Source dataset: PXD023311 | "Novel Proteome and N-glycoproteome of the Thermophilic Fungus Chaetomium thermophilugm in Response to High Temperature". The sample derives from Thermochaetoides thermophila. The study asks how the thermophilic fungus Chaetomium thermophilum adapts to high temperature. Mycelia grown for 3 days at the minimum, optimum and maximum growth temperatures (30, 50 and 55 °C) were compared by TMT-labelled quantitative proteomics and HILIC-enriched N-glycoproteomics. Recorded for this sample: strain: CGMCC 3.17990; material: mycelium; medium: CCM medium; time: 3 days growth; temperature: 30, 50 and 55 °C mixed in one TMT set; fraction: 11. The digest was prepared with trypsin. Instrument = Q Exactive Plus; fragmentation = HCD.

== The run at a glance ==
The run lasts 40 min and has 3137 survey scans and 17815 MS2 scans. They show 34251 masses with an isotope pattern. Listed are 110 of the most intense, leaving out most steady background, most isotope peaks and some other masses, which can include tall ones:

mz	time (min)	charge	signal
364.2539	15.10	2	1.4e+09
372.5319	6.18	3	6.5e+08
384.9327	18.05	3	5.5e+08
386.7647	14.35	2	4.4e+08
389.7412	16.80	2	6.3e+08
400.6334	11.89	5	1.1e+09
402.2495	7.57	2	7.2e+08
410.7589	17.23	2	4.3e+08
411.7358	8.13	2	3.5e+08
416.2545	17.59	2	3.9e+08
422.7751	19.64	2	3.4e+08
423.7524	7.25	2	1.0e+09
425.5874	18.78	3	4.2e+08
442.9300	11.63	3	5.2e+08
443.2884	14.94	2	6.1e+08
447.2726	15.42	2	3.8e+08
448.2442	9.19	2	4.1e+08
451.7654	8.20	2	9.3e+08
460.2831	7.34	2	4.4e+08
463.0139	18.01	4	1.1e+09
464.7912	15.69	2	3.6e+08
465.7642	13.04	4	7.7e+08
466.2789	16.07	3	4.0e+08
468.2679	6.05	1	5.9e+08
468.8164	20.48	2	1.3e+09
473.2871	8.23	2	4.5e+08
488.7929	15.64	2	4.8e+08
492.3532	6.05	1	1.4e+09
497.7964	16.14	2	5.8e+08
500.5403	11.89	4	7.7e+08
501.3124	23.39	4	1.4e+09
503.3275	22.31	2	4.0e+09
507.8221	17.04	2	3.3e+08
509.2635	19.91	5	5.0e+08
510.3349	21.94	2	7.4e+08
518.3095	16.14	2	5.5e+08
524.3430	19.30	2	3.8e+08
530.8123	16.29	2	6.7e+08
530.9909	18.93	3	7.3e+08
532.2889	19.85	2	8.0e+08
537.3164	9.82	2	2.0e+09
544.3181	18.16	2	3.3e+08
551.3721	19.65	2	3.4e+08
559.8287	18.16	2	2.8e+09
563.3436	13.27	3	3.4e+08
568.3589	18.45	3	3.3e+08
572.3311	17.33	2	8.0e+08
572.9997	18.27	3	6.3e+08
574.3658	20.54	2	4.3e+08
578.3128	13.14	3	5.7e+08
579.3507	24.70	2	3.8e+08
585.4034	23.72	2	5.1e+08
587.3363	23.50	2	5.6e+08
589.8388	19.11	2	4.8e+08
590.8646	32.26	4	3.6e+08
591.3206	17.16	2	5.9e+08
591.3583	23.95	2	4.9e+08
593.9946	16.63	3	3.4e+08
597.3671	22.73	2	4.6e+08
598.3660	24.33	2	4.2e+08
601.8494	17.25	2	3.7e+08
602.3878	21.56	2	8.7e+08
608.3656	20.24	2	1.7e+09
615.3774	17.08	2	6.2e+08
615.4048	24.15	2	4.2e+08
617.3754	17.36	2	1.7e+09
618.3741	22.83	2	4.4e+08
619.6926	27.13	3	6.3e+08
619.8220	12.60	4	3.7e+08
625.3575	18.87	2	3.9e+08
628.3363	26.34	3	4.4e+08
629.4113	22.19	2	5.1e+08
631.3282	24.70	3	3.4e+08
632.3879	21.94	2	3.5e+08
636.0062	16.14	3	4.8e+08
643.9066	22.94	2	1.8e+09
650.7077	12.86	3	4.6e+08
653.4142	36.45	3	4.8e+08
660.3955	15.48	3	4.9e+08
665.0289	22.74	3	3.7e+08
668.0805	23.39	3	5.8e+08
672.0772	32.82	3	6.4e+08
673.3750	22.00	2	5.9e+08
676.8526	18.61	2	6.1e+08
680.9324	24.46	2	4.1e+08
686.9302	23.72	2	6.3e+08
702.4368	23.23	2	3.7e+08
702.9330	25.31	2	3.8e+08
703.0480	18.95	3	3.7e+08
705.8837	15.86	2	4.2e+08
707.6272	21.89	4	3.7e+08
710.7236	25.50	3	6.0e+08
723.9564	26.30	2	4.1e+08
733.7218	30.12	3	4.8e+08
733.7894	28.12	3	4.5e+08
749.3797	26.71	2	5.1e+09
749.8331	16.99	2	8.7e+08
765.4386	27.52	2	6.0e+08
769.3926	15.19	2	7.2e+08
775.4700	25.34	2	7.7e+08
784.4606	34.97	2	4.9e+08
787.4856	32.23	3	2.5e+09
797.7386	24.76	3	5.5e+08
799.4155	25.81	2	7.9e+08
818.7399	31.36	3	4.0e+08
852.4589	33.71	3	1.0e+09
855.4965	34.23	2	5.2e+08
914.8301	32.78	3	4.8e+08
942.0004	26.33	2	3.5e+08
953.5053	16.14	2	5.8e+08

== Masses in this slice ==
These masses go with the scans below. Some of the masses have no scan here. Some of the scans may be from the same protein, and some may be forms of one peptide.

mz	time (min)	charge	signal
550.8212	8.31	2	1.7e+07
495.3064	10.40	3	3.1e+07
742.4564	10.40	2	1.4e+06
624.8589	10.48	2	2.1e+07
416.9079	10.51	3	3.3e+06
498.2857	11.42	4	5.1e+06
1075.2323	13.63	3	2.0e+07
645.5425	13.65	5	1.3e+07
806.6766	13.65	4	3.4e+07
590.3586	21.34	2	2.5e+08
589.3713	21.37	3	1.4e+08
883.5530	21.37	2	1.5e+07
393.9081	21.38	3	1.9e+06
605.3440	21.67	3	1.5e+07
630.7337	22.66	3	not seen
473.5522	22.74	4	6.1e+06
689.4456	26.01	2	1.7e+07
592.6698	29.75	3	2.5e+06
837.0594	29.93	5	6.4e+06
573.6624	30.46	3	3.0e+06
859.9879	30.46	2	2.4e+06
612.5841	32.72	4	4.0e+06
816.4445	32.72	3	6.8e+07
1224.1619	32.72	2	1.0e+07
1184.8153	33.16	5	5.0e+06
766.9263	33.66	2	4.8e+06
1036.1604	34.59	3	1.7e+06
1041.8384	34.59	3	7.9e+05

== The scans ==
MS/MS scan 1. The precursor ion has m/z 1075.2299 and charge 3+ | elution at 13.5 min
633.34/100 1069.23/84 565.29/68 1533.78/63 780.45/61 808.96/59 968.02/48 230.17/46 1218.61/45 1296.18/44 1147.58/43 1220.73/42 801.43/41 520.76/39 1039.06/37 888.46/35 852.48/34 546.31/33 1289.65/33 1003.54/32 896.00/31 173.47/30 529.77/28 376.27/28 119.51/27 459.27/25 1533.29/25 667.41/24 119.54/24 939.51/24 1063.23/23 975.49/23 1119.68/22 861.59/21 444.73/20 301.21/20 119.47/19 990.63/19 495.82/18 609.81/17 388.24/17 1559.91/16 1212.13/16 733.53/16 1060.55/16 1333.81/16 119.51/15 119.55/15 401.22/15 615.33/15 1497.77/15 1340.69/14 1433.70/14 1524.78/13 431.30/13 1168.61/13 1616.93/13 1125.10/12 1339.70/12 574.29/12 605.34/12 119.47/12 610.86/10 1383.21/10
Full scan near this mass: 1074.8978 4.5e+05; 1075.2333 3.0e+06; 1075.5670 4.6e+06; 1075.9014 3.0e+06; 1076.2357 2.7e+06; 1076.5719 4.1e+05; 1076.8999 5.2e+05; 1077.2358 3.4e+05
Sequences that fit: {"[TMT6plex]-ASASSPASSTAAAGSSSGPELTEEQK[TMT6plex]K[TMT6plex]": "99%"}
Source protein: Small glutamine-rich tetratricopeptide repeat-containing protein 2-like protein (CTHT_0031300, G0S4K2, Chaetomium thermophilum)
Peak identities: 633.34 -> b5, 1069.23 -> parent-18^3, 780.45 -> y9^2, 808.96 -> y10^2, 968.02 -> y14^2, 230.17 -> cleaved tag, 1218.61 -> b12, 1296.18 -> y22^2, 1147.58 -> b11, 1220.73 -> y6, 801.43 -> b7, 1039.06 -> y16^2, 888.46 -> b8, 852.48 -> y11^2, 546.31 -> b4, 1289.65 -> b13, 1003.54 -> y15^2, 896.00 -> y12^2, 376.27 -> y1, 459.27 -> b3, 667.41 -> y7^2, 939.51 -> y13^2, 975.49 -> b9, 1119.68 -> y5, 861.59 -> y3, 301.21 -> b1, 990.63 -> y4, 495.82 -> y4^2, 388.24 -> b2, 1559.91 -> y9, 1212.13 -> y20^2, 733.53 -> y2, 1333.81 -> y7, 615.33 -> b5-18, 1433.70 -> b15, 431.30 -> y3^2, 1168.61 -> y19^2, 1616.93 -> y10, 1125.10 -> y18^2, 1339.70 -> y23^2, 605.34 -> a5, 610.86 -> y6^2, 1383.21 -> y24^2

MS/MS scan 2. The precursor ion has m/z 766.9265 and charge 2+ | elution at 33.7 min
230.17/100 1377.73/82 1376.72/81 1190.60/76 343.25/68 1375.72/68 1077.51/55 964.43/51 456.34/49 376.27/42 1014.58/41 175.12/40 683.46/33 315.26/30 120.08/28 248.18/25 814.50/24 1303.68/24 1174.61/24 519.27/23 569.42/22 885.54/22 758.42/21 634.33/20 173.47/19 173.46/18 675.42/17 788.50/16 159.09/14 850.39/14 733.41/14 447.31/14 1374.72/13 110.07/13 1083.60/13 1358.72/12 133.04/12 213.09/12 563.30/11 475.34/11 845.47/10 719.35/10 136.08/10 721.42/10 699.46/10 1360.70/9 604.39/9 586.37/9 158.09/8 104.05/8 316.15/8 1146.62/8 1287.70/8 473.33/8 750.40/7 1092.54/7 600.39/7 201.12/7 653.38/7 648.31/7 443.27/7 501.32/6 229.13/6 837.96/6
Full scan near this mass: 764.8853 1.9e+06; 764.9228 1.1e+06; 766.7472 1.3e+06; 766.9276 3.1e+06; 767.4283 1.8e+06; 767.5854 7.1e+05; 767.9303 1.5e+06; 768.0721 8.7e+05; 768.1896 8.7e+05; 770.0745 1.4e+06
Sequences that fit: {"[TMT6plex]-LLLNMAEC[Carbamidomethyl]IAR": "99%"}
Source protein: Non-specific serine/threonine protein kinase (CTHT_0029300, G0S842, Chaetomium thermophilum)
Peak identities: 230.17 -> cleaved tag, 1190.60 -> y10, 343.25 -> b1, 1077.51 -> y9, 964.43 -> y8, 456.34 -> b2, 1014.58 -> b7, 175.12 -> y1, 683.46 -> b4, 315.26 -> a1, 814.50 -> b5, 1174.61 -> b8, 519.27 -> y4, 569.42 -> b3, 885.54 -> b6, 758.42 -> parent-17^2, 850.39 -> y7, 133.04 -> imm C(cam), 719.35 -> y6, 158.09 -> y1-17, 104.05 -> imm M, 316.15 -> y5-17^2, 1146.62 -> a8, 1287.70 -> b9, 648.31 -> y5, 229.13 -> y2-17

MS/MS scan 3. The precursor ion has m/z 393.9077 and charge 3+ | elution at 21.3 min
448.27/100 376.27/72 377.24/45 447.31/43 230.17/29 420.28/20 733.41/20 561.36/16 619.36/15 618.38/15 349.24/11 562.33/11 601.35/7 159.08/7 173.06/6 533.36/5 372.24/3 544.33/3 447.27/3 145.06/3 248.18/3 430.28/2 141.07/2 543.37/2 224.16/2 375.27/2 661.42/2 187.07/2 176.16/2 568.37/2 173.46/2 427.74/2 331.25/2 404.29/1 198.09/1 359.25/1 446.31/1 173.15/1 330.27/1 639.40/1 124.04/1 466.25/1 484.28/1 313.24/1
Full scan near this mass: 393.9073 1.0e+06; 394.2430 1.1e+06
Sequences that fit: {"[TMT6plex]-FALGDAK[TMT6plex]": "99%"}
Source protein: Small glutamine-rich tetratricopeptide repeat-containing protein 2-like protein (CTHT_0031300, G0S4K2, Chaetomium thermophilum)
Peak identities: 448.27 -> b2, 376.27 -> y1, 377.24 -> b1, 447.31 -> y2, 230.17 -> cleaved tag, 420.28 -> a2, 733.41 -> b5, 561.36 -> b3, 619.36 -> y4, 618.38 -> b4, 349.24 -> a1, 562.33 -> y3, 601.35 -> y4-18, 159.08 -> internal DA-28, 173.06 -> internal GD, 533.36 -> a3, 544.33 -> y3-18, 145.06 -> internal GD-28, 224.16 -> y2^2, 187.07 -> internal DA, 359.25 -> y1-17

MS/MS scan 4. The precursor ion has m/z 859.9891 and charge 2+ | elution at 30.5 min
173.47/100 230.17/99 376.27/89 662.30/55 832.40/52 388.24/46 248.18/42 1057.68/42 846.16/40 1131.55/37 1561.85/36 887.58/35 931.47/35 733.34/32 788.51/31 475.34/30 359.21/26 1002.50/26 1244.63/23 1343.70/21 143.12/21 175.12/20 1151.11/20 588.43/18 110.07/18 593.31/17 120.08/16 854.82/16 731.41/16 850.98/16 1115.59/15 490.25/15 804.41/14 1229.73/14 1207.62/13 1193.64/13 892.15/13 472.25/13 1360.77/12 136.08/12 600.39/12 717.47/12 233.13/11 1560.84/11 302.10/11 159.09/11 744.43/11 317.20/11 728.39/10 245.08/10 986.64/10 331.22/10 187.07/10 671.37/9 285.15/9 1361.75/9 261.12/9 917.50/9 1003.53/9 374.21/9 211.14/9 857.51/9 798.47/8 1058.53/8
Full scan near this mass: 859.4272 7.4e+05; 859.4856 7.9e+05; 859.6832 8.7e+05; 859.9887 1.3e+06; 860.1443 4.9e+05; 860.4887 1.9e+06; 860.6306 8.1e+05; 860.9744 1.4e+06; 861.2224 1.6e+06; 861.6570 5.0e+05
Sequences that fit: {"[TMT6plex]-EMGDAVVAELVK[TMT6plex]": "99%"}
Source protein: 3-isopropylmalate dehydrogenase (CTHT_0023800, G0S522, Chaetomium thermophilum)
Peak identities: 230.17 -> cleaved tag, 376.27 -> y1, 662.30 -> b4, 832.40 -> b6, 1057.68 -> y8, 1131.55 -> b9, 887.58 -> y6, 931.47 -> b7, 733.34 -> b5, 788.51 -> y5, 475.34 -> y2, 359.21 -> b1, 1002.50 -> b8, 1244.63 -> b10, 1343.70 -> b11, 588.43 -> y3, 850.98 -> parent-18^2, 490.25 -> b2, 804.41 -> a6, 1229.73 -> y10, 1360.77 -> y11, 717.47 -> y4, 986.64 -> y7, 331.22 -> a1, 187.07 -> internal DA

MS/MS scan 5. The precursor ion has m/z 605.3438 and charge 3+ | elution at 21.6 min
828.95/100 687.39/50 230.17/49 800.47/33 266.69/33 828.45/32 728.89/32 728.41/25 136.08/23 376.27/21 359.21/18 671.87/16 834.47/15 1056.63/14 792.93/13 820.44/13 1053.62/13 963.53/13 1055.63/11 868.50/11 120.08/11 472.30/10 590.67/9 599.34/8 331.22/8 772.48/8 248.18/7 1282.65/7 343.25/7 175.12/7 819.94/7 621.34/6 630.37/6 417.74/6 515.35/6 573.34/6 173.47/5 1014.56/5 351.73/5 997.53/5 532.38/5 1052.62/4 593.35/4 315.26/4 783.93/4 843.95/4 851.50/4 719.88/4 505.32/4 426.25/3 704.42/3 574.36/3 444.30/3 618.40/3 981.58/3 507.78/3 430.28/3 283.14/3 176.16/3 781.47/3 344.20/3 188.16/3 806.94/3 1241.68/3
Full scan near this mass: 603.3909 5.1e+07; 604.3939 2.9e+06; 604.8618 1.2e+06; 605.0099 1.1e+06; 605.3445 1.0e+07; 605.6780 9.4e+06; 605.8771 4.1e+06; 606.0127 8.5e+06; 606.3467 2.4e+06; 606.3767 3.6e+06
Sequences that fit: {"[TMT6plex]-ELTGGIYFGDRK[TMT6plex]": "99%"}
Source protein: 3-isopropylmalate dehydrogenase (CTHT_0023800, G0S522, Chaetomium thermophilum)
Peak identities: 687.39 -> b5, 230.17 -> cleaved tag, 800.47 -> b6, 266.69 -> y2^2, 728.41 -> y11^2, 136.08 -> imm Y, 376.27 -> y1, 359.21 -> b1, 671.87 -> y10^2, 834.47 -> y5-17, 963.53 -> b7, 120.08 -> imm F, 472.30 -> b2, 599.34 -> parent-18^3, 331.22 -> a1, 772.48 -> a6, 1282.65 -> b10, 621.34 -> y9^2, 630.37 -> b4, 417.74 -> y5-17^2, 515.35 -> y2-17, 573.34 -> b3, 1014.56 -> y6, 997.53 -> y6-17, 532.38 -> y2, 851.50 -> y5, 719.88 -> b11^2, 426.25 -> y5^2, 704.42 -> y4, 444.30 -> a2, 507.78 -> y6^2, 344.20 -> y4-17^2, 1241.68 -> y9

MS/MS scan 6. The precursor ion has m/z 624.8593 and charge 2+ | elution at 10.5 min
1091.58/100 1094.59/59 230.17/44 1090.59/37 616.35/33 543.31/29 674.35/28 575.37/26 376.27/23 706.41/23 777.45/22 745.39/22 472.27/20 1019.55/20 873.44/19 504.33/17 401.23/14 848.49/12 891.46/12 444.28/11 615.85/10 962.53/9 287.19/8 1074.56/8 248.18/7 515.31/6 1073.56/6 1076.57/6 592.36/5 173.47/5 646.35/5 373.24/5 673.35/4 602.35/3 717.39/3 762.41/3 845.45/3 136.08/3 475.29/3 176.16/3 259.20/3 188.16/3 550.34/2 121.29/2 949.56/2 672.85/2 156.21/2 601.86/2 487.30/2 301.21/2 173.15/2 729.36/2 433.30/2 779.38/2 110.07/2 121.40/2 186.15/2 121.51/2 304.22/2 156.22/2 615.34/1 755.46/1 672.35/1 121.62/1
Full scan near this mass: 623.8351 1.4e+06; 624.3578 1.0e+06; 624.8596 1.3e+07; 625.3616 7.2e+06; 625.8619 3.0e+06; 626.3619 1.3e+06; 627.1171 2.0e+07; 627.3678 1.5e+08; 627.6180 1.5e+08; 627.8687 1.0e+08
Sequences that fit: {"[TMT6plex]-GNAAMAQK[TMT6plex]": "99%"}
Source protein: Small glutamine-rich tetratricopeptide repeat-containing protein 2-like protein (CTHT_0031300, G0S4K2, Chaetomium thermophilum)
Peak identities: 230.17 -> cleaved tag, 616.35 -> parent-17^2, 543.31 -> b4, 674.35 -> b5, 575.37 -> y3, 376.27 -> y1, 706.41 -> y4, 777.45 -> y5, 745.39 -> b6, 472.27 -> b3, 873.44 -> b7, 504.33 -> y2, 401.23 -> b2, 848.49 -> y6, 444.28 -> a3, 615.85 -> parent-18^2, 962.53 -> y7, 287.19 -> b1, 515.31 -> a4, 646.35 -> a5, 373.24 -> a2, 717.39 -> a6, 845.45 -> a7, 259.20 -> a1, 487.30 -> y2-17

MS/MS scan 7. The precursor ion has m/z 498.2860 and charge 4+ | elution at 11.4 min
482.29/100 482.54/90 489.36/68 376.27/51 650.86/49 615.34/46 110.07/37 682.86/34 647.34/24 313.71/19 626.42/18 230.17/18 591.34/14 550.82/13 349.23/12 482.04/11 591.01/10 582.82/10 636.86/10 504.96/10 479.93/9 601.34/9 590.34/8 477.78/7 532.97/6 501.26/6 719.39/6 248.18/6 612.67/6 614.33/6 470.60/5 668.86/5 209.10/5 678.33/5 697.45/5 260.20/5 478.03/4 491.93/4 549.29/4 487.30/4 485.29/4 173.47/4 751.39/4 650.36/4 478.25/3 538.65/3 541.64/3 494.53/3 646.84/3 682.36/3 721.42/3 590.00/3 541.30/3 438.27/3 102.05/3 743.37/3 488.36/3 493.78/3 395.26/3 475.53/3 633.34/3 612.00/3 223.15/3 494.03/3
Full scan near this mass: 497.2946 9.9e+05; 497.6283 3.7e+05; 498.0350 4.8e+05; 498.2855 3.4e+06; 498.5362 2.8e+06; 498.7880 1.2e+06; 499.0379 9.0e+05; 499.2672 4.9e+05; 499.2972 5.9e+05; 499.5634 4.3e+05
Sequences that fit: {"[TMT6plex]-M[Oxidation]TAEEK[TMT6plex]EAHLK[TMT6plex]": "99%"}
Source protein: proline--tRNA ligase (CTHT_0036140, G0S7A3, Chaetomium thermophilum)
Peak identities: 482.29 -> parent-64^4, 482.54 -> parent-64^4 iso1, 489.36 -> y2, 376.27 -> y1, 110.07 -> imm H, 682.86 -> b8^2, 647.34 -> b7^2, 313.71 -> y3^2, 626.42 -> y3, 230.17 -> cleaved tag, 349.23 -> y4^2, 582.82 -> b6^2, 504.96 -> y9^3, 501.26 -> b9^3, 614.33 -> b4-64, 678.33 -> b4, 697.45 -> y4, 549.29 -> b3, 485.29 -> b3-64, 751.39 -> b9^2, 478.25 -> b2, 538.65 -> y10^3, 721.42 -> y8^2, 438.27 -> y7^3, 102.05 -> imm E, 743.37 -> b5-64, 493.78 -> parent-18^4, 395.26 -> y6^3, 494.03 -> parent-18^4 iso1

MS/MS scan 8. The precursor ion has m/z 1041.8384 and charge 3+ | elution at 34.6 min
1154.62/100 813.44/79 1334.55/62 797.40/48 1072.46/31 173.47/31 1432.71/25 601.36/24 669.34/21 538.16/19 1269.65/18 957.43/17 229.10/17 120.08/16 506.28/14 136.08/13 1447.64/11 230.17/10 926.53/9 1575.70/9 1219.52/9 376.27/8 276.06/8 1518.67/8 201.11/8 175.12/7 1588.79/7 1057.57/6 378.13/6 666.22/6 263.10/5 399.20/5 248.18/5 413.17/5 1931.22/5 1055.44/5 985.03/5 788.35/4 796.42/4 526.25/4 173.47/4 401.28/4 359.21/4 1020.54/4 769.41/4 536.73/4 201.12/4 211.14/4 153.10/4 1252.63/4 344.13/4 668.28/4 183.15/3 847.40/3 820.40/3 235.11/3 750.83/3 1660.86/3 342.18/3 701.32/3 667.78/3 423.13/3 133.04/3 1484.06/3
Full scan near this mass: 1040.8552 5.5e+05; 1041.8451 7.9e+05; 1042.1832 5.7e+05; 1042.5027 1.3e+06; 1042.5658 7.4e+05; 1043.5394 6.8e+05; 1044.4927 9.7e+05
Sequences that fit: {"[TMT6plex]-EFYQC[Carbamidomethyl]DFDIAGVYDPM[Oxidation]IPDAEIIR selected as M+1": "90%"}
Source protein: Histidine--tRNA ligase, mitochondrial (CTHT_0057790, G0SCM8, Chaetomium thermophilum)
Peak identities: 813.44 -> y7, 1334.55 -> b8, 797.40 -> b4, 1072.46 -> b6, 601.36 -> y5, 669.34 -> b3, 538.16 -> internal C[Carbamidomethyl]DFD, 957.43 -> b5, 120.08 -> imm F, 506.28 -> b2, 136.08 -> imm Y, 1447.64 -> b9, 230.17 -> cleaved tag, 926.53 -> y8, 1575.70 -> b11, 1219.52 -> b7, 276.06 -> internal C[Carbamidomethyl]D, 1518.67 -> b10, 175.12 -> y1, 378.13 -> internal DFD, 263.10 -> internal DF, 413.17 -> internal PDAE, 1055.44 -> b6-17, 796.42 -> y7-17, 526.25 -> internal PDAEI, 401.28 -> y3, 359.21 -> b1, 769.41 -> a4, 211.14 -> internal IP, 183.15 -> internal IP-28, 235.11 -> internal DF-28, 423.13 -> internal C[Carbamidomethyl]DF, 133.04 -> imm C(cam)

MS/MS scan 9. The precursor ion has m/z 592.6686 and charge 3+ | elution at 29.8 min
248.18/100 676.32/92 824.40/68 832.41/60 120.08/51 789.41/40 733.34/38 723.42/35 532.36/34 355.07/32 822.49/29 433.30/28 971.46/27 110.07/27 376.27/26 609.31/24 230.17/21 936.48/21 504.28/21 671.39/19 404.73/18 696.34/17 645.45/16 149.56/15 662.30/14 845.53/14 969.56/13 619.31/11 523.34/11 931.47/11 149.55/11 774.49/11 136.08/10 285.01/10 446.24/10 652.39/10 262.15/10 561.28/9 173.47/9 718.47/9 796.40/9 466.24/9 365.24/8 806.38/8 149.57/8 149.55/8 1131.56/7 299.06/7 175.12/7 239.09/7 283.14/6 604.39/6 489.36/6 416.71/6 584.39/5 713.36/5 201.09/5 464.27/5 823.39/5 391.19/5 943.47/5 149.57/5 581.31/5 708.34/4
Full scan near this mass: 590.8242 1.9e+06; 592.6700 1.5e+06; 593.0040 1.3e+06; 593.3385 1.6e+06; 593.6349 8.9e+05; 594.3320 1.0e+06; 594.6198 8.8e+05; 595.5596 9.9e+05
Sequences that fit: no confident match

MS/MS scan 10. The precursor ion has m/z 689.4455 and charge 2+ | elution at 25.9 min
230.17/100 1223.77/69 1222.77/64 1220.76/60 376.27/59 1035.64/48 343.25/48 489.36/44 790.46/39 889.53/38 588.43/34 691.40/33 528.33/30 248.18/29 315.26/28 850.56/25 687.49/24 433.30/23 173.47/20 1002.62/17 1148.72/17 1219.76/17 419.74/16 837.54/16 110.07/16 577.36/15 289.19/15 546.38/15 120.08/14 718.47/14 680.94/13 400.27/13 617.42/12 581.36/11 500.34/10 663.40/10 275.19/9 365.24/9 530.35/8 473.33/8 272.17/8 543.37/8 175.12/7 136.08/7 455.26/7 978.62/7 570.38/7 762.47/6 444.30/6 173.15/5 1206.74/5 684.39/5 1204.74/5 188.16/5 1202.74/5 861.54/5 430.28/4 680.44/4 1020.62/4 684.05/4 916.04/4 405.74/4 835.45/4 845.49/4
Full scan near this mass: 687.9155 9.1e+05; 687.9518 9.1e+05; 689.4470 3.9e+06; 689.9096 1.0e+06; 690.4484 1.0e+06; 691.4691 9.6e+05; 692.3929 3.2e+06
Sequences that fit: {"[TMT6plex]-IGQYVVLK[TMT6plex]": "99%"}
Source protein: Histidine--tRNA ligase, mitochondrial (CTHT_0057790, G0SCM8, Chaetomium thermophilum)
Peak identities: 230.17 -> cleaved tag, 376.27 -> y1, 1035.64 -> y7, 343.25 -> b1, 489.36 -> y2, 790.46 -> b5, 889.53 -> b6, 588.43 -> y3, 691.40 -> b4, 528.33 -> b3, 315.26 -> a1, 850.56 -> y5, 687.49 -> y4, 1002.62 -> b7, 680.94 -> parent-17^2, 400.27 -> b2, 500.34 -> a3, 663.40 -> a4, 136.08 -> imm Y, 978.62 -> y6, 762.47 -> a5, 861.54 -> a6, 680.44 -> parent-18^2

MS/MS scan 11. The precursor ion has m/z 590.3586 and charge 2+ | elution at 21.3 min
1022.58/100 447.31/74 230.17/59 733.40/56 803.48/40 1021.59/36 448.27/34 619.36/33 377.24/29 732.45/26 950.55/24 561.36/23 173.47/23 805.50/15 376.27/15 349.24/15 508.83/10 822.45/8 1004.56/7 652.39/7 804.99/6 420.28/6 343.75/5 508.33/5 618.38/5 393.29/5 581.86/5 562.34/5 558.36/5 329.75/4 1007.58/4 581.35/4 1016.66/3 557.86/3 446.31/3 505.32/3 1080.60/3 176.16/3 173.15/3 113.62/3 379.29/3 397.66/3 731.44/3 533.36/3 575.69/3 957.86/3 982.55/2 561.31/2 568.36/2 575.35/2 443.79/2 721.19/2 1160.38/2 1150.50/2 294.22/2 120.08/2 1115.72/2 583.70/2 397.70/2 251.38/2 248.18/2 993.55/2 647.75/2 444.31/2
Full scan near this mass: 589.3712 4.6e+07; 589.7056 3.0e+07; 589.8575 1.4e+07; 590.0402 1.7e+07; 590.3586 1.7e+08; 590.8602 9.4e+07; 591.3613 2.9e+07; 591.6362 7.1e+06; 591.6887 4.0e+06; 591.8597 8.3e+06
The same neutral mass as scan 3, at another charge and at about the same time. Recurring here: scan 3's b2, b3, b4, b5, y1, y2, y3 and y4.
Sequences that fit: {"[TMT6plex]-FALGDAK[TMT6plex]": "99%"}
Source protein: Small glutamine-rich tetratricopeptide repeat-containing protein 2-like protein (CTHT_0031300, G0S4K2, Chaetomium thermophilum)
Peak identities: 447.31 -> y2, 230.17 -> cleaved tag, 733.40 -> b5, 803.48 -> y6, 448.27 -> b2, 619.36 -> y4, 377.24 -> b1, 732.45 -> y5, 561.36 -> b3, 376.27 -> y1, 349.24 -> a1, 420.28 -> a2, 618.38 -> b4, 581.86 -> parent-18^2 iso1, 562.34 -> y3, 581.35 -> parent-18^2, 533.36 -> a3, 120.08 -> imm F

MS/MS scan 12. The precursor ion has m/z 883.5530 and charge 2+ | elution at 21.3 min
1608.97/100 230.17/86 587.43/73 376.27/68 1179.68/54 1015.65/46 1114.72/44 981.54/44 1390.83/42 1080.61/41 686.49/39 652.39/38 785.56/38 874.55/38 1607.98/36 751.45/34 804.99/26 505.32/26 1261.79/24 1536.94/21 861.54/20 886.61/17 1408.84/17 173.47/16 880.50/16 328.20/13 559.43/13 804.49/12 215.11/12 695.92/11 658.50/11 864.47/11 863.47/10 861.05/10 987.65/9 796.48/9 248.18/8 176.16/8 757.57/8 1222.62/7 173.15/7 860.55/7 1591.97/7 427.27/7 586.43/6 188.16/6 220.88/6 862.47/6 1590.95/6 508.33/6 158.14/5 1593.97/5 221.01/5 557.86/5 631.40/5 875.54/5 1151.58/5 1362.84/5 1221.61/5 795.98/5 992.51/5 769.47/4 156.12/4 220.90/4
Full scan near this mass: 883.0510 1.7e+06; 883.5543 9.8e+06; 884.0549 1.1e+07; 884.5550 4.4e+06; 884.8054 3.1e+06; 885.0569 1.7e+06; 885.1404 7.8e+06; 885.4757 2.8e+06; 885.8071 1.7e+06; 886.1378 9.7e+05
Sequences that fit: {"[TMT6plex]-K[TMT6plex]VVTEVFEK[TMT6plex]": "99%"}
Source protein: 3-isopropylmalate dehydrogenase (CTHT_0023800, G0S522, Chaetomium thermophilum)
Peak identities: 230.17 -> cleaved tag, 587.43 -> b1, 376.27 -> y1, 1179.68 -> y8, 1015.65 -> b5, 1114.72 -> b6, 981.54 -> y6, 1390.83 -> b8, 1080.61 -> y7, 686.49 -> b2, 652.39 -> y3, 785.56 -> b3, 874.55 -> parent-18^2, 751.45 -> y4, 505.32 -> y2, 1261.79 -> b7, 886.61 -> b4, 880.50 -> y5, 559.43 -> a1, 695.92 -> b8^2, 658.50 -> a2, 864.47 -> y5-17 iso1, 863.47 -> y5-17, 987.65 -> a5, 757.57 -> a3, 508.33 -> b5^2, 557.86 -> b6^2, 631.40 -> b7^2, 1362.84 -> a8

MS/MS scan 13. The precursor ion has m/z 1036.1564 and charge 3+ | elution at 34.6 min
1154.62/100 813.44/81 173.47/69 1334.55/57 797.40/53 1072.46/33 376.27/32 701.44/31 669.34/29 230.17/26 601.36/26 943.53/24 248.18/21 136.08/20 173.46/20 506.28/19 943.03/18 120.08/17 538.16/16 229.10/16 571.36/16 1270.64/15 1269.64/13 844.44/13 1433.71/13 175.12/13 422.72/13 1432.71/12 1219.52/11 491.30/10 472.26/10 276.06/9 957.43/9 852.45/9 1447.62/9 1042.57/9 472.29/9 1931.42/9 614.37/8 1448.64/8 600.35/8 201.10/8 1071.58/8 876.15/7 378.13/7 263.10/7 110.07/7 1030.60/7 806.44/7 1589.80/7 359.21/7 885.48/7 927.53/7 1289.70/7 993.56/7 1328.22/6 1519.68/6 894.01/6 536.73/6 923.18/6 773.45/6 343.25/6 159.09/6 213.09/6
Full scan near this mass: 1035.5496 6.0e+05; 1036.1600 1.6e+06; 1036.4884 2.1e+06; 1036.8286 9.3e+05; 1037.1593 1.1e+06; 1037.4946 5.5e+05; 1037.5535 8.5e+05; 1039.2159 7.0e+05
Sequences that fit: {"[TMT6plex]-EFYQC[Carbamidomethyl]DFDIAGVYDPMIPDAEIIR": "99%"}
Source protein: Histidine--tRNA ligase, mitochondrial (CTHT_0057790, G0SCM8, Chaetomium thermophilum)
Peak identities: 1154.62 -> y10, 813.44 -> y7, 1334.55 -> b8, 797.40 -> b4, 1072.46 -> b6, 669.34 -> b3, 230.17 -> cleaved tag, 601.36 -> y5, 136.08 -> imm Y, 506.28 -> b2, 120.08 -> imm F, 538.16 -> internal C[Carbamidomethyl]DFD, 229.10 -> internal PM, 1270.64 -> y11 iso1, 1269.64 -> y11, 1433.71 -> y12 iso1, 175.12 -> y1, 1432.71 -> y12, 1219.52 -> b7, 276.06 -> internal C[Carbamidomethyl]D, 957.43 -> b5, 201.10 -> internal PM-28, 378.13 -> internal DFD, 263.10 -> internal DF, 359.21 -> b1, 213.09 -> internal DP

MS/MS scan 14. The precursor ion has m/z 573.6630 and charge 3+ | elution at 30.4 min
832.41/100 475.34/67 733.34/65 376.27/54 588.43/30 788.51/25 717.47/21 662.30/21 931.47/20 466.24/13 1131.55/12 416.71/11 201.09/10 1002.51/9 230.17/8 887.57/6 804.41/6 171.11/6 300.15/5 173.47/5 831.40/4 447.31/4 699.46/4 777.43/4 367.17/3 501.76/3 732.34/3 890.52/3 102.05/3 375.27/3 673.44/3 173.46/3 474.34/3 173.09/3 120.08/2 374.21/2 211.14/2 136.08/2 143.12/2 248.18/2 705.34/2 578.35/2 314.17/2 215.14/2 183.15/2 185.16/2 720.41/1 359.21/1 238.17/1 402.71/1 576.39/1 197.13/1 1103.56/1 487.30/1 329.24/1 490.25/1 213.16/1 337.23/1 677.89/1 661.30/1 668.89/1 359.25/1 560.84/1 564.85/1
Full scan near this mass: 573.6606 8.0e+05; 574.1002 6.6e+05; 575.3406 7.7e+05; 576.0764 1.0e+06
The same neutral mass as scan 4, at another charge and at about the same time. Recurring here: scan 4's b8, b9, y1, y2, y3, y4, y5 and y6.
Sequences that fit: {"[TMT6plex]-EMGDAVVAELVK[TMT6plex]": "99%"}
Source protein: 3-isopropylmalate dehydrogenase (CTHT_0023800, G0S522, Chaetomium thermophilum)
Peak identities: 832.41 -> b6, 475.34 -> y2, 733.34 -> b5, 376.27 -> y1, 588.43 -> y3, 788.51 -> y5, 717.47 -> y4, 662.30 -> b4, 931.47 -> b7, 1131.55 -> b9, 201.09 -> internal AE, 1002.51 -> b8, 230.17 -> cleaved tag, 887.57 -> y6, 804.41 -> a6, 171.11 -> internal AV, 300.15 -> internal VAE, 699.46 -> y4-18, 102.05 -> imm E, 173.09 -> internal AE-28, 143.12 -> internal AV-28, 705.34 -> a5, 314.17 -> internal AEL, 185.16 -> internal LV-28, 359.21 -> b1, 238.17 -> y2^2, 1103.56 -> a9, 490.25 -> b2, 213.16 -> internal LV, 359.25 -> y1-17

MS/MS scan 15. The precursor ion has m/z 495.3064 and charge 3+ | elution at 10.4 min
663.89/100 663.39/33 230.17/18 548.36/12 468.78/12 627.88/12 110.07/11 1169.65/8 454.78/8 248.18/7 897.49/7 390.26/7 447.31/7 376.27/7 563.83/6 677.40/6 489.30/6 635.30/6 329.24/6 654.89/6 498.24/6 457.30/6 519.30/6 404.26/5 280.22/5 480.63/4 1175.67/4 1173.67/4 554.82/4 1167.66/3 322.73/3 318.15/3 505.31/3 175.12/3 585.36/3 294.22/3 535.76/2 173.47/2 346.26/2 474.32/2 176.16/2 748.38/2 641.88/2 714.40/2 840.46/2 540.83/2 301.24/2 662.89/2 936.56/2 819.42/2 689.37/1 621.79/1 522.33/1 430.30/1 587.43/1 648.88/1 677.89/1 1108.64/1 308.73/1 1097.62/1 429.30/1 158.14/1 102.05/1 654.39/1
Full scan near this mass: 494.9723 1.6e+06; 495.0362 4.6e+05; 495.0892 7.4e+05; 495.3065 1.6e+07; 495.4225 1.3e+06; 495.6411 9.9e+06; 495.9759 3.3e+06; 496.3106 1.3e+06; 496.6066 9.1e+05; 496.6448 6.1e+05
Sequences that fit: {"[TMT6plex]-K[TMT6plex]GYETAK[TMT6plex]": "99%"}
Source protein: Small glutamine-rich tetratricopeptide repeat-containing protein 2-like protein (CTHT_0031300, G0S4K2, Chaetomium thermophilum)
Peak identities: 230.17 -> cleaved tag, 548.36 -> y3, 468.78 -> b4^2, 897.49 -> y6, 447.31 -> y2, 376.27 -> y1, 677.40 -> y4, 489.30 -> parent-18^3, 519.30 -> b5^2, 404.26 -> b3^2, 554.82 -> b6^2, 322.73 -> b2^2, 294.22 -> b1^2, 840.46 -> y5, 936.56 -> b4, 587.43 -> b1, 1108.64 -> b6, 429.30 -> y2-18, 102.05 -> imm E

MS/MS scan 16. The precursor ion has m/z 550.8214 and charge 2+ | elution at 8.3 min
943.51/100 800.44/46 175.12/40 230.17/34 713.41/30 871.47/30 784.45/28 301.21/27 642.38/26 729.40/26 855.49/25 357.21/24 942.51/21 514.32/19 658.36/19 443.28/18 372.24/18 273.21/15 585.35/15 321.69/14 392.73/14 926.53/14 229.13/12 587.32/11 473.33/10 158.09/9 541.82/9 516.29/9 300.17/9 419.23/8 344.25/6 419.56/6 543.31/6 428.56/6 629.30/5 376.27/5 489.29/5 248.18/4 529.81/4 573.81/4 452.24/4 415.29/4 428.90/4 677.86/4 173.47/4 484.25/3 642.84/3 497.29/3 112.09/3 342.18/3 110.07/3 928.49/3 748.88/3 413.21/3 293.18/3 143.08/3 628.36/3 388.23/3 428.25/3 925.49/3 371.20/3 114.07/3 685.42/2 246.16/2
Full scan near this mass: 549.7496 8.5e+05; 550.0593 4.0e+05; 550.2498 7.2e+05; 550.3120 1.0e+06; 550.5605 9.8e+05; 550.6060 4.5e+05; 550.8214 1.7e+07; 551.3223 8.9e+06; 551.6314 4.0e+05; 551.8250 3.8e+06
Sequences that fit: {"[TMT6plex]-AAAAAGAAAAR": "99%"}
Source protein: Uncharacterized protein (CTHT_0038100, G0S8A2, Chaetomium thermophilum)
Peak identities: 800.44 -> y10, 175.12 -> y1, 230.17 -> cleaved tag, 713.41 -> b7, 784.45 -> b8, 301.21 -> b1, 642.38 -> b6, 729.40 -> y9, 855.49 -> b9, 514.32 -> b4, 658.36 -> y8, 443.28 -> b3, 372.24 -> b2, 273.21 -> a1, 585.35 -> b5, 926.53 -> b10, 229.13 -> y2-17, 587.32 -> y7, 158.09 -> y1-17, 541.82 -> parent-18^2, 516.29 -> y6, 300.17 -> y3-17, 344.25 -> a2, 415.29 -> a3, 112.09 -> imm R-17, 143.08 -> internal AA, 388.23 -> y4, 371.20 -> y4-17, 246.16 -> y2

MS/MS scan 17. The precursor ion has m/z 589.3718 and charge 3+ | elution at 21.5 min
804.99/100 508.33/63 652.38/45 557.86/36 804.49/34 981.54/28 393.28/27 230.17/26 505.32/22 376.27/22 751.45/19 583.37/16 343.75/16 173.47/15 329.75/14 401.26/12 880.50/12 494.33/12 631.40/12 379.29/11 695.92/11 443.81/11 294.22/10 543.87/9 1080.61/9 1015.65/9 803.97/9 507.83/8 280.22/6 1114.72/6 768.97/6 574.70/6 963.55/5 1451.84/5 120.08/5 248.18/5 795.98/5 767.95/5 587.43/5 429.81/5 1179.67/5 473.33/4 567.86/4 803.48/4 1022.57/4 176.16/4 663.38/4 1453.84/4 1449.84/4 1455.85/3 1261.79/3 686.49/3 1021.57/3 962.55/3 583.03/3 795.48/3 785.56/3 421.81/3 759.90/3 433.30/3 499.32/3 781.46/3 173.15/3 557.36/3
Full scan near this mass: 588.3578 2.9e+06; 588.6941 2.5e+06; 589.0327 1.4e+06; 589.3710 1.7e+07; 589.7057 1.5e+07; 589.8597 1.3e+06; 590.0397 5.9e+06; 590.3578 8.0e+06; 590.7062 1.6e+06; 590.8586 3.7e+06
Same neutral mass as scan 12, in a different charge state and at about the same time. The peaks in common include scan 12's y1, y2, y3, y4, y5, y6, y7 and y8.
Sequences that fit: {"[TMT6plex]-K[TMT6plex]VVTEVFEK[TMT6plex]": "99%"}
Source protein: 3-isopropylmalate dehydrogenase (CTHT_0023800, G0S522, Chaetomium thermophilum)
Peak identities: 508.33 -> b5^2, 652.38 -> y3, 557.86 -> b6^2, 981.54 -> y6, 393.28 -> b3^2, 230.17 -> cleaved tag, 505.32 -> y2, 376.27 -> y1, 751.45 -> y4, 583.37 -> parent-18^3, 343.75 -> b2^2, 880.50 -> y5, 631.40 -> b7^2, 695.92 -> b8^2, 443.81 -> b4^2, 294.22 -> b1^2, 1080.61 -> y7, 1015.65 -> b5, 1114.72 -> b6, 120.08 -> imm F, 587.43 -> b1, 1179.67 -> y8, 1261.79 -> b7, 686.49 -> b2, 785.56 -> b3, 499.32 -> b5-18^2

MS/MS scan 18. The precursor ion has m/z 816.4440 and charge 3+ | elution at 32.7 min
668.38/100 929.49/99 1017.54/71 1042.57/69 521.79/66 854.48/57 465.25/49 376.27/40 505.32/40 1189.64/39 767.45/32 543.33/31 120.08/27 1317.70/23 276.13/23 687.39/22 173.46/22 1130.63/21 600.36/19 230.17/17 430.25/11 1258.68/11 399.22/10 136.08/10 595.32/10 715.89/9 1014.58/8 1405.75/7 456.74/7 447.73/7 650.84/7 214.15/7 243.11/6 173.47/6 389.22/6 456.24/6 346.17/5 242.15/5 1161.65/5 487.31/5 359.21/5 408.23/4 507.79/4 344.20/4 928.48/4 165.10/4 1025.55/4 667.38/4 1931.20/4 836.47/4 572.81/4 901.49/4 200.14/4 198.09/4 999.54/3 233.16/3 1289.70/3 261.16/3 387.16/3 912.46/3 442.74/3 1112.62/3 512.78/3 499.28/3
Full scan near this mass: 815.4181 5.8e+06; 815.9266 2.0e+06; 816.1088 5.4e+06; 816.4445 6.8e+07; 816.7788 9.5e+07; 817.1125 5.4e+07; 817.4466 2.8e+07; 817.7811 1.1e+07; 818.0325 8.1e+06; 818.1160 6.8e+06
Sequences that fit: {"[TMT6plex]-EAIGSQNLFQIYSVYEK[TMT6plex]": "99%"}
Source protein: Small glutamine-rich tetratricopeptide repeat-containing protein 2-like protein (CTHT_0031300, G0S4K2, Chaetomium thermophilum)
Peak identities: 668.38 -> y3, 929.49 -> b7, 1017.54 -> y6, 1042.57 -> b8, 854.48 -> y5, 376.27 -> y1, 505.32 -> y2, 1189.64 -> b9, 767.45 -> y4, 543.33 -> b3, 120.08 -> imm F, 1317.70 -> b10, 276.13 -> internal FQ, 687.39 -> b5, 1130.63 -> y7, 600.36 -> b4, 230.17 -> cleaved tag, 430.25 -> b2, 1258.68 -> y8, 136.08 -> imm Y, 1014.58 -> a8, 1405.75 -> y9, 214.15 -> internal QI-28, 243.11 -> internal QN, 389.22 -> internal LFQ, 242.15 -> internal QI, 1161.65 -> a9, 487.31 -> y2-18, 359.21 -> b1, 1025.55 -> b8-17, 836.47 -> y5-18, 901.49 -> a7, 999.54 -> y6-18, 233.16 -> internal LF-28, 1289.70 -> a10, 261.16 -> internal LF, 387.16 -> internal GSQN, 912.46 -> b7-17, 1112.62 -> y7-18

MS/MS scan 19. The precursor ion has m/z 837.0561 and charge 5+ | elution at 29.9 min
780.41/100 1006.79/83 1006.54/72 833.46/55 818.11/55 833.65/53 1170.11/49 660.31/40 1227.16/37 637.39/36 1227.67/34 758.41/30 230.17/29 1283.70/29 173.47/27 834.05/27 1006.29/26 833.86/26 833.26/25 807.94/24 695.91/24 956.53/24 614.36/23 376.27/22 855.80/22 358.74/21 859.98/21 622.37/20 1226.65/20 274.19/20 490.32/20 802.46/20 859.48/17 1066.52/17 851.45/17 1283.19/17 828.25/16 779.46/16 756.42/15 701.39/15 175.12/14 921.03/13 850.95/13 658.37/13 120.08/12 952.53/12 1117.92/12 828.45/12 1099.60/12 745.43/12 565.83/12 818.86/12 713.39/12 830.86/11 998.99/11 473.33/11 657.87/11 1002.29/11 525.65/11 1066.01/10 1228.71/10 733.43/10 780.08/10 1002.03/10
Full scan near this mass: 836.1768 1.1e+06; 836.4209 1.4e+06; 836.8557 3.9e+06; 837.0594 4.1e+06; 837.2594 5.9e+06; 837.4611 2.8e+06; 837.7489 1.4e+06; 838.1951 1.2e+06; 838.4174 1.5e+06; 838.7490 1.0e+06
Sequences that fit: {"[TMT6plex]-K[TMT6plex]ELGTFGNLRPC[Carbamidomethyl]SFASDLLVNSSPLK[TMT6plex]PEVC[Carbamidomethyl]R selected as M+2": "85%"}
Source protein: 3-isopropylmalate dehydrogenase (CTHT_0023800, G0S522, Chaetomium thermophilum)
Peak identities: 780.41 -> b17^3, 833.46 -> parent-17^5 iso1, 818.11 -> b18^3, 833.65 -> parent-17^5 iso2, 1170.11 -> b17^2, 660.31 -> y5, 1227.16 -> b18^2 iso1, 758.41 -> y11^2, 230.17 -> cleaved tag, 1283.70 -> b19^2 iso1, 833.86 -> parent-17^5 iso3, 833.26 -> parent-17^5, 807.94 -> y12^2, 614.36 -> y8^2, 855.80 -> b19^3, 358.74 -> b2^2, 1226.65 -> b18^2, 1283.19 -> b19^2, 779.46 -> b10-17^2, 701.39 -> y10^2, 175.12 -> y1, 921.03 -> y14^2, 658.37 -> y9^2 iso1, 120.08 -> imm F, 565.83 -> y7^2, 657.87 -> y9^2, 525.65 -> b10^3

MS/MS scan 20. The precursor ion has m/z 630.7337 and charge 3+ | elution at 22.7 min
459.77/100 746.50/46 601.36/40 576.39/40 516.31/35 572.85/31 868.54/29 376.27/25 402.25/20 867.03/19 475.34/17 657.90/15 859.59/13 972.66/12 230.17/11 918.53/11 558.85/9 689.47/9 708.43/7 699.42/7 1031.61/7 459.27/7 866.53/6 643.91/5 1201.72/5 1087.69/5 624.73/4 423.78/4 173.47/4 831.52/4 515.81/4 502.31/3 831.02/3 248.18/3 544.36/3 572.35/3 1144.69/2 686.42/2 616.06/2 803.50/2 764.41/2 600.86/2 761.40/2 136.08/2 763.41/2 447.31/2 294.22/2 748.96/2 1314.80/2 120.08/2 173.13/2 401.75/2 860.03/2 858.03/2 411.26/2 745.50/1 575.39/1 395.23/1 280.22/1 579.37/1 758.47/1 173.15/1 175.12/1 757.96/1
Sequences that fit: {"[TMT6plex]-K[TMT6plex]TDDIIGITVK[TMT6plex]": "99%"}
Source protein: proline--tRNA ligase (CTHT_0036140, G0S7A3, Chaetomium thermophilum)
Peak identities: 459.77 -> b4^2, 746.50 -> y5, 601.36 -> b7^2, 576.39 -> y3, 516.31 -> b5^2, 572.85 -> b6^2, 376.27 -> y1, 402.25 -> b3^2, 475.34 -> y2, 657.90 -> b8^2, 859.59 -> y6, 972.66 -> y7, 230.17 -> cleaved tag, 918.53 -> b4, 689.47 -> y4, 708.43 -> b9^2, 699.42 -> b9-18^2, 1031.61 -> b5, 1201.72 -> b7, 1087.69 -> y8, 624.73 -> parent-18^3, 1144.69 -> b6, 803.50 -> b3, 294.22 -> b1^2, 748.96 -> b10-18^2, 1314.80 -> b8, 758.47 -> b10^2 iso1, 757.96 -> b10^2

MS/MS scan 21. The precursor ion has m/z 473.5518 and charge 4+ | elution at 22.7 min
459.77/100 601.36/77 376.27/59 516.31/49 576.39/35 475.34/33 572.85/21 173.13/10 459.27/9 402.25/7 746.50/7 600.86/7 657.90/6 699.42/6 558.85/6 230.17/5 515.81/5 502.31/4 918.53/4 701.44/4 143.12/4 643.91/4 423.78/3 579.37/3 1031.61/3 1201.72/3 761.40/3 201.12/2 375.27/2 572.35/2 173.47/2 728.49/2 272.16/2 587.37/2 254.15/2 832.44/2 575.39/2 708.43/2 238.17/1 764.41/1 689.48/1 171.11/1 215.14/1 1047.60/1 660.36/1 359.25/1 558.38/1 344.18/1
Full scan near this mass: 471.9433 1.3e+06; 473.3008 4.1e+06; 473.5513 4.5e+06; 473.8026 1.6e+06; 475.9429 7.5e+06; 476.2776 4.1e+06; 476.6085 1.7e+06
Sequences that fit: {"[TMT6plex]-K[TMT6plex]TDDIIGITVK[TMT6plex] selected as M+1": "99%"}
Source protein: proline--tRNA ligase (CTHT_0036140, G0S7A3, Chaetomium thermophilum)
Peak identities: 459.77 -> b4^2, 601.36 -> b7^2, 376.27 -> y1, 516.31 -> b5^2, 576.39 -> y3, 475.34 -> y2, 572.85 -> b6^2, 173.13 -> internal TV-28, 402.25 -> b3^2, 746.50 -> y5, 657.90 -> b8^2, 699.42 -> b9-18^2, 230.17 -> cleaved tag, 918.53 -> b4, 143.12 -> internal IG-28, 1031.61 -> b5, 1201.72 -> b7, 201.12 -> internal TV, 728.49 -> y5-18, 272.16 -> internal GIT, 254.15 -> internal GIT-18, 708.43 -> b9^2, 238.17 -> y2^2, 689.48 -> y4, 171.11 -> internal IG, 215.14 -> internal IT, 359.25 -> y1-17, 558.38 -> y3-18

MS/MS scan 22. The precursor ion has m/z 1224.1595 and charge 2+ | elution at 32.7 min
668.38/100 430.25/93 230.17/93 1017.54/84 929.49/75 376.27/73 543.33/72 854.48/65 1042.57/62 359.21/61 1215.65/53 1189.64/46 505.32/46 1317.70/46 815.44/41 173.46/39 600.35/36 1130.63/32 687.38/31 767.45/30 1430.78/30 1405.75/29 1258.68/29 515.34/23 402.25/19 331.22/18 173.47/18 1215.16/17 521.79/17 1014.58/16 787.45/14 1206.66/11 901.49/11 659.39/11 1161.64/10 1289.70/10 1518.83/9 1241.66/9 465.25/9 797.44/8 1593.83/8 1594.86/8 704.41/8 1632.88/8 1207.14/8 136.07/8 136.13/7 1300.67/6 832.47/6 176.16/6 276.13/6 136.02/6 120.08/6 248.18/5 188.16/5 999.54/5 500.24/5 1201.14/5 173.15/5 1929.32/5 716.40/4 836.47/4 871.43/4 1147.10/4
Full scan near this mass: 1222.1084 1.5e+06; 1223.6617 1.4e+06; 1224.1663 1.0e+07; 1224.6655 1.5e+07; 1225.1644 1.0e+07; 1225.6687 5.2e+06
Same neutral mass as scan 18, in a different charge state and at about the same time. Shared peaks include that scan's y2, y3, y4, y5, y6, y7, y8 and y9.
Sequences that fit: {"[TMT6plex]-EAIGSQNLFQIYSVYEK[TMT6plex]": "99%"}
Source protein: Small glutamine-rich tetratricopeptide repeat-containing protein 2-like protein (CTHT_0031300, G0S4K2, Chaetomium thermophilum)
Peak identities: 668.38 -> y3, 430.25 -> b2, 230.17 -> cleaved tag, 1017.54 -> y6, 929.49 -> b7, 376.27 -> y1, 543.33 -> b3, 854.48 -> y5, 1042.57 -> b8, 359.21 -> b1, 1215.65 -> parent-17^2, 1189.64 -> b9, 505.32 -> y2, 1317.70 -> b10, 815.44 -> b6, 600.35 -> b4, 1130.63 -> y7, 687.38 -> b5, 767.45 -> y4, 1430.78 -> b11, 1405.75 -> y9, 1258.68 -> y8, 515.34 -> a3, 402.25 -> a2, 331.22 -> a1, 1215.16 -> parent-18^2, 1014.58 -> a8, 787.45 -> a6, 901.49 -> a7, 659.39 -> a5, 1161.64 -> a9, 1289.70 -> a10, 1518.83 -> y10, 1241.66 -> y8-17, 797.44 -> b6-18, 1593.83 -> b12, 1632.88 -> y11, 136.07 -> imm Y, 1300.67 -> b10-17, 276.13 -> internal FQ, 120.08 -> imm F, 999.54 -> y6-18, 836.47 -> y5-18

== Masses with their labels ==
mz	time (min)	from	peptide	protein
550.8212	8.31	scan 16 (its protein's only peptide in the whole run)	[TMT6plex]-AAAAAGAAAAR	Uncharacterized protein (G0S8A2) (rests on one peptide)
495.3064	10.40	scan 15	[TMT6plex]-K[TMT6plex]GYETAK[TMT6plex]	Small glutamine-rich tetratricopeptide repeat-containing protein 2-like protein (G0S4K2)
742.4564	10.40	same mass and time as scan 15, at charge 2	[TMT6plex]-K[TMT6plex]GYETAK[TMT6plex]	Small glutamine-rich tetratricopeptide repeat-containing protein 2-like protein (G0S4K2)
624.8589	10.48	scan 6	[TMT6plex]-GNAAMAQK[TMT6plex]	Small glutamine-rich tetratricopeptide repeat-containing protein 2-like protein (G0S4K2)
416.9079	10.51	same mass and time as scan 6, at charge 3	[TMT6plex]-GNAAMAQK[TMT6plex]	Small glutamine-rich tetratricopeptide repeat-containing protein 2-like protein (G0S4K2)
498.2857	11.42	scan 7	[TMT6plex]-M[Oxidation]TAEEK[TMT6plex]EAHLK[TMT6plex]	proline--tRNA ligase (G0S7A3)
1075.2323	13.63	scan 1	[TMT6plex]-ASASSPASSTAAAGSSSGPELTEEQK[TMT6plex]K[TMT6plex]	Small glutamine-rich tetratricopeptide repeat-containing protein 2-like protein (G0S4K2)
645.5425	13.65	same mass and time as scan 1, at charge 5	[TMT6plex]-ASASSPASSTAAAGSSSGPELTEEQK[TMT6plex]K[TMT6plex]	Small glutamine-rich tetratricopeptide repeat-containing protein 2-like protein (G0S4K2)
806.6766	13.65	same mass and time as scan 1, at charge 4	[TMT6plex]-ASASSPASSTAAAGSSSGPELTEEQK[TMT6plex]K[TMT6plex]	Small glutamine-rich tetratricopeptide repeat-containing protein 2-like protein (G0S4K2)
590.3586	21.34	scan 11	[TMT6plex]-FALGDAK[TMT6plex]	Small glutamine-rich tetratricopeptide repeat-containing protein 2-like protein (G0S4K2)
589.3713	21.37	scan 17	[TMT6plex]-K[TMT6plex]VVTEVFEK[TMT6plex]	3-isopropylmalate dehydrogenase (G0S522)
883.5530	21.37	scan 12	[TMT6plex]-K[TMT6plex]VVTEVFEK[TMT6plex]	3-isopropylmalate dehydrogenase (G0S522)
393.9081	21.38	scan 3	[TMT6plex]-FALGDAK[TMT6plex]	Small glutamine-rich tetratricopeptide repeat-containing protein 2-like protein (G0S4K2)
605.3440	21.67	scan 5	[TMT6plex]-ELTGGIYFGDRK[TMT6plex]	3-isopropylmalate dehydrogenase (G0S522)
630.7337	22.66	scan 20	[TMT6plex]-K[TMT6plex]TDDIIGITVK[TMT6plex]	proline--tRNA ligase (G0S7A3)
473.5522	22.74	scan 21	[TMT6plex]-K[TMT6plex]TDDIIGITVK[TMT6plex] selected as M+1	proline--tRNA ligase (G0S7A3)
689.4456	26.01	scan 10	[TMT6plex]-IGQYVVLK[TMT6plex]	Histidine--tRNA ligase, mitochondrial (G0SCM8)
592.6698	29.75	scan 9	unknown	-
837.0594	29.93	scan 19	[TMT6plex]-K[TMT6plex]ELGTFGNLRPC[Carbamidomethyl]SFASDLLVNSSPLK[TMT6plex]PEVC[Carbamidomethyl]R selected as M+2	3-isopropylmalate dehydrogenase (G0S522)
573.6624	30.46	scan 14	[TMT6plex]-EMGDAVVAELVK[TMT6plex]	3-isopropylmalate dehydrogenase (G0S522)
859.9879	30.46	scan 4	[TMT6plex]-EMGDAVVAELVK[TMT6plex]	3-isopropylmalate dehydrogenase (G0S522)
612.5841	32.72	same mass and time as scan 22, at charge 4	[TMT6plex]-EAIGSQNLFQIYSVYEK[TMT6plex]	Small glutamine-rich tetratricopeptide repeat-containing protein 2-like protein (G0S4K2)
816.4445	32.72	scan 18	[TMT6plex]-EAIGSQNLFQIYSVYEK[TMT6plex]	Small glutamine-rich tetratricopeptide repeat-containing protein 2-like protein (G0S4K2)
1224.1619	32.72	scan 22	[TMT6plex]-EAIGSQNLFQIYSVYEK[TMT6plex]	Small glutamine-rich tetratricopeptide repeat-containing protein 2-like protein (G0S4K2)
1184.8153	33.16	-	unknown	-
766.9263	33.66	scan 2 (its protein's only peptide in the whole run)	[TMT6plex]-LLLNMAEC[Carbamidomethyl]IAR	Non-specific serine/threonine protein kinase (G0S842) (rests on one peptide)
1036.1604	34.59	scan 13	[TMT6plex]-EFYQC[Carbamidomethyl]DFDIAGVYDPMIPDAEIIR	Histidine--tRNA ligase, mitochondrial (G0SCM8)
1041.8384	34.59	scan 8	[TMT6plex]-EFYQC[Carbamidomethyl]DFDIAGVYDPM[Oxidation]IPDAEIIR selected as M+1	Histidine--tRNA ligase, mitochondrial (G0SCM8)

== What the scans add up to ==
- Scans 1, 3, 6, 11, 15, 18 and 22: 5 peptides of Small glutamine-rich tetratricopeptide repeat-containing protein 2-like protein (CTHT_0031300, G0S4K2, Chaetomium thermophilum). These scans cover residues 57-73, 83-109, 118-125, 190-196 and 219-225 of its 356 residues.
- Scans 4, 5, 12, 14, 17 and 19: 4 peptides of 3-isopropylmalate dehydrogenase (CTHT_0023800, G0S522, Chaetomium thermophilum). These scans cover residues 886-916, 925-936, 992-1000 and 1140-1151 of its 1155 residues.
- Scans 7, 20 and 21: 2 peptides of proline--tRNA ligase (CTHT_0036140, G0S7A3, Chaetomium thermophilum). These scans cover residues 33-43 and 340-350 of its 546 residues.
- Scans 8, 10 and 13: 2 peptides of Histidine--tRNA ligase, mitochondrial (CTHT_0057790, G0SCM8, Chaetomium thermophilum). These scans cover residues 121-144 and 219-226 of its 520 residues.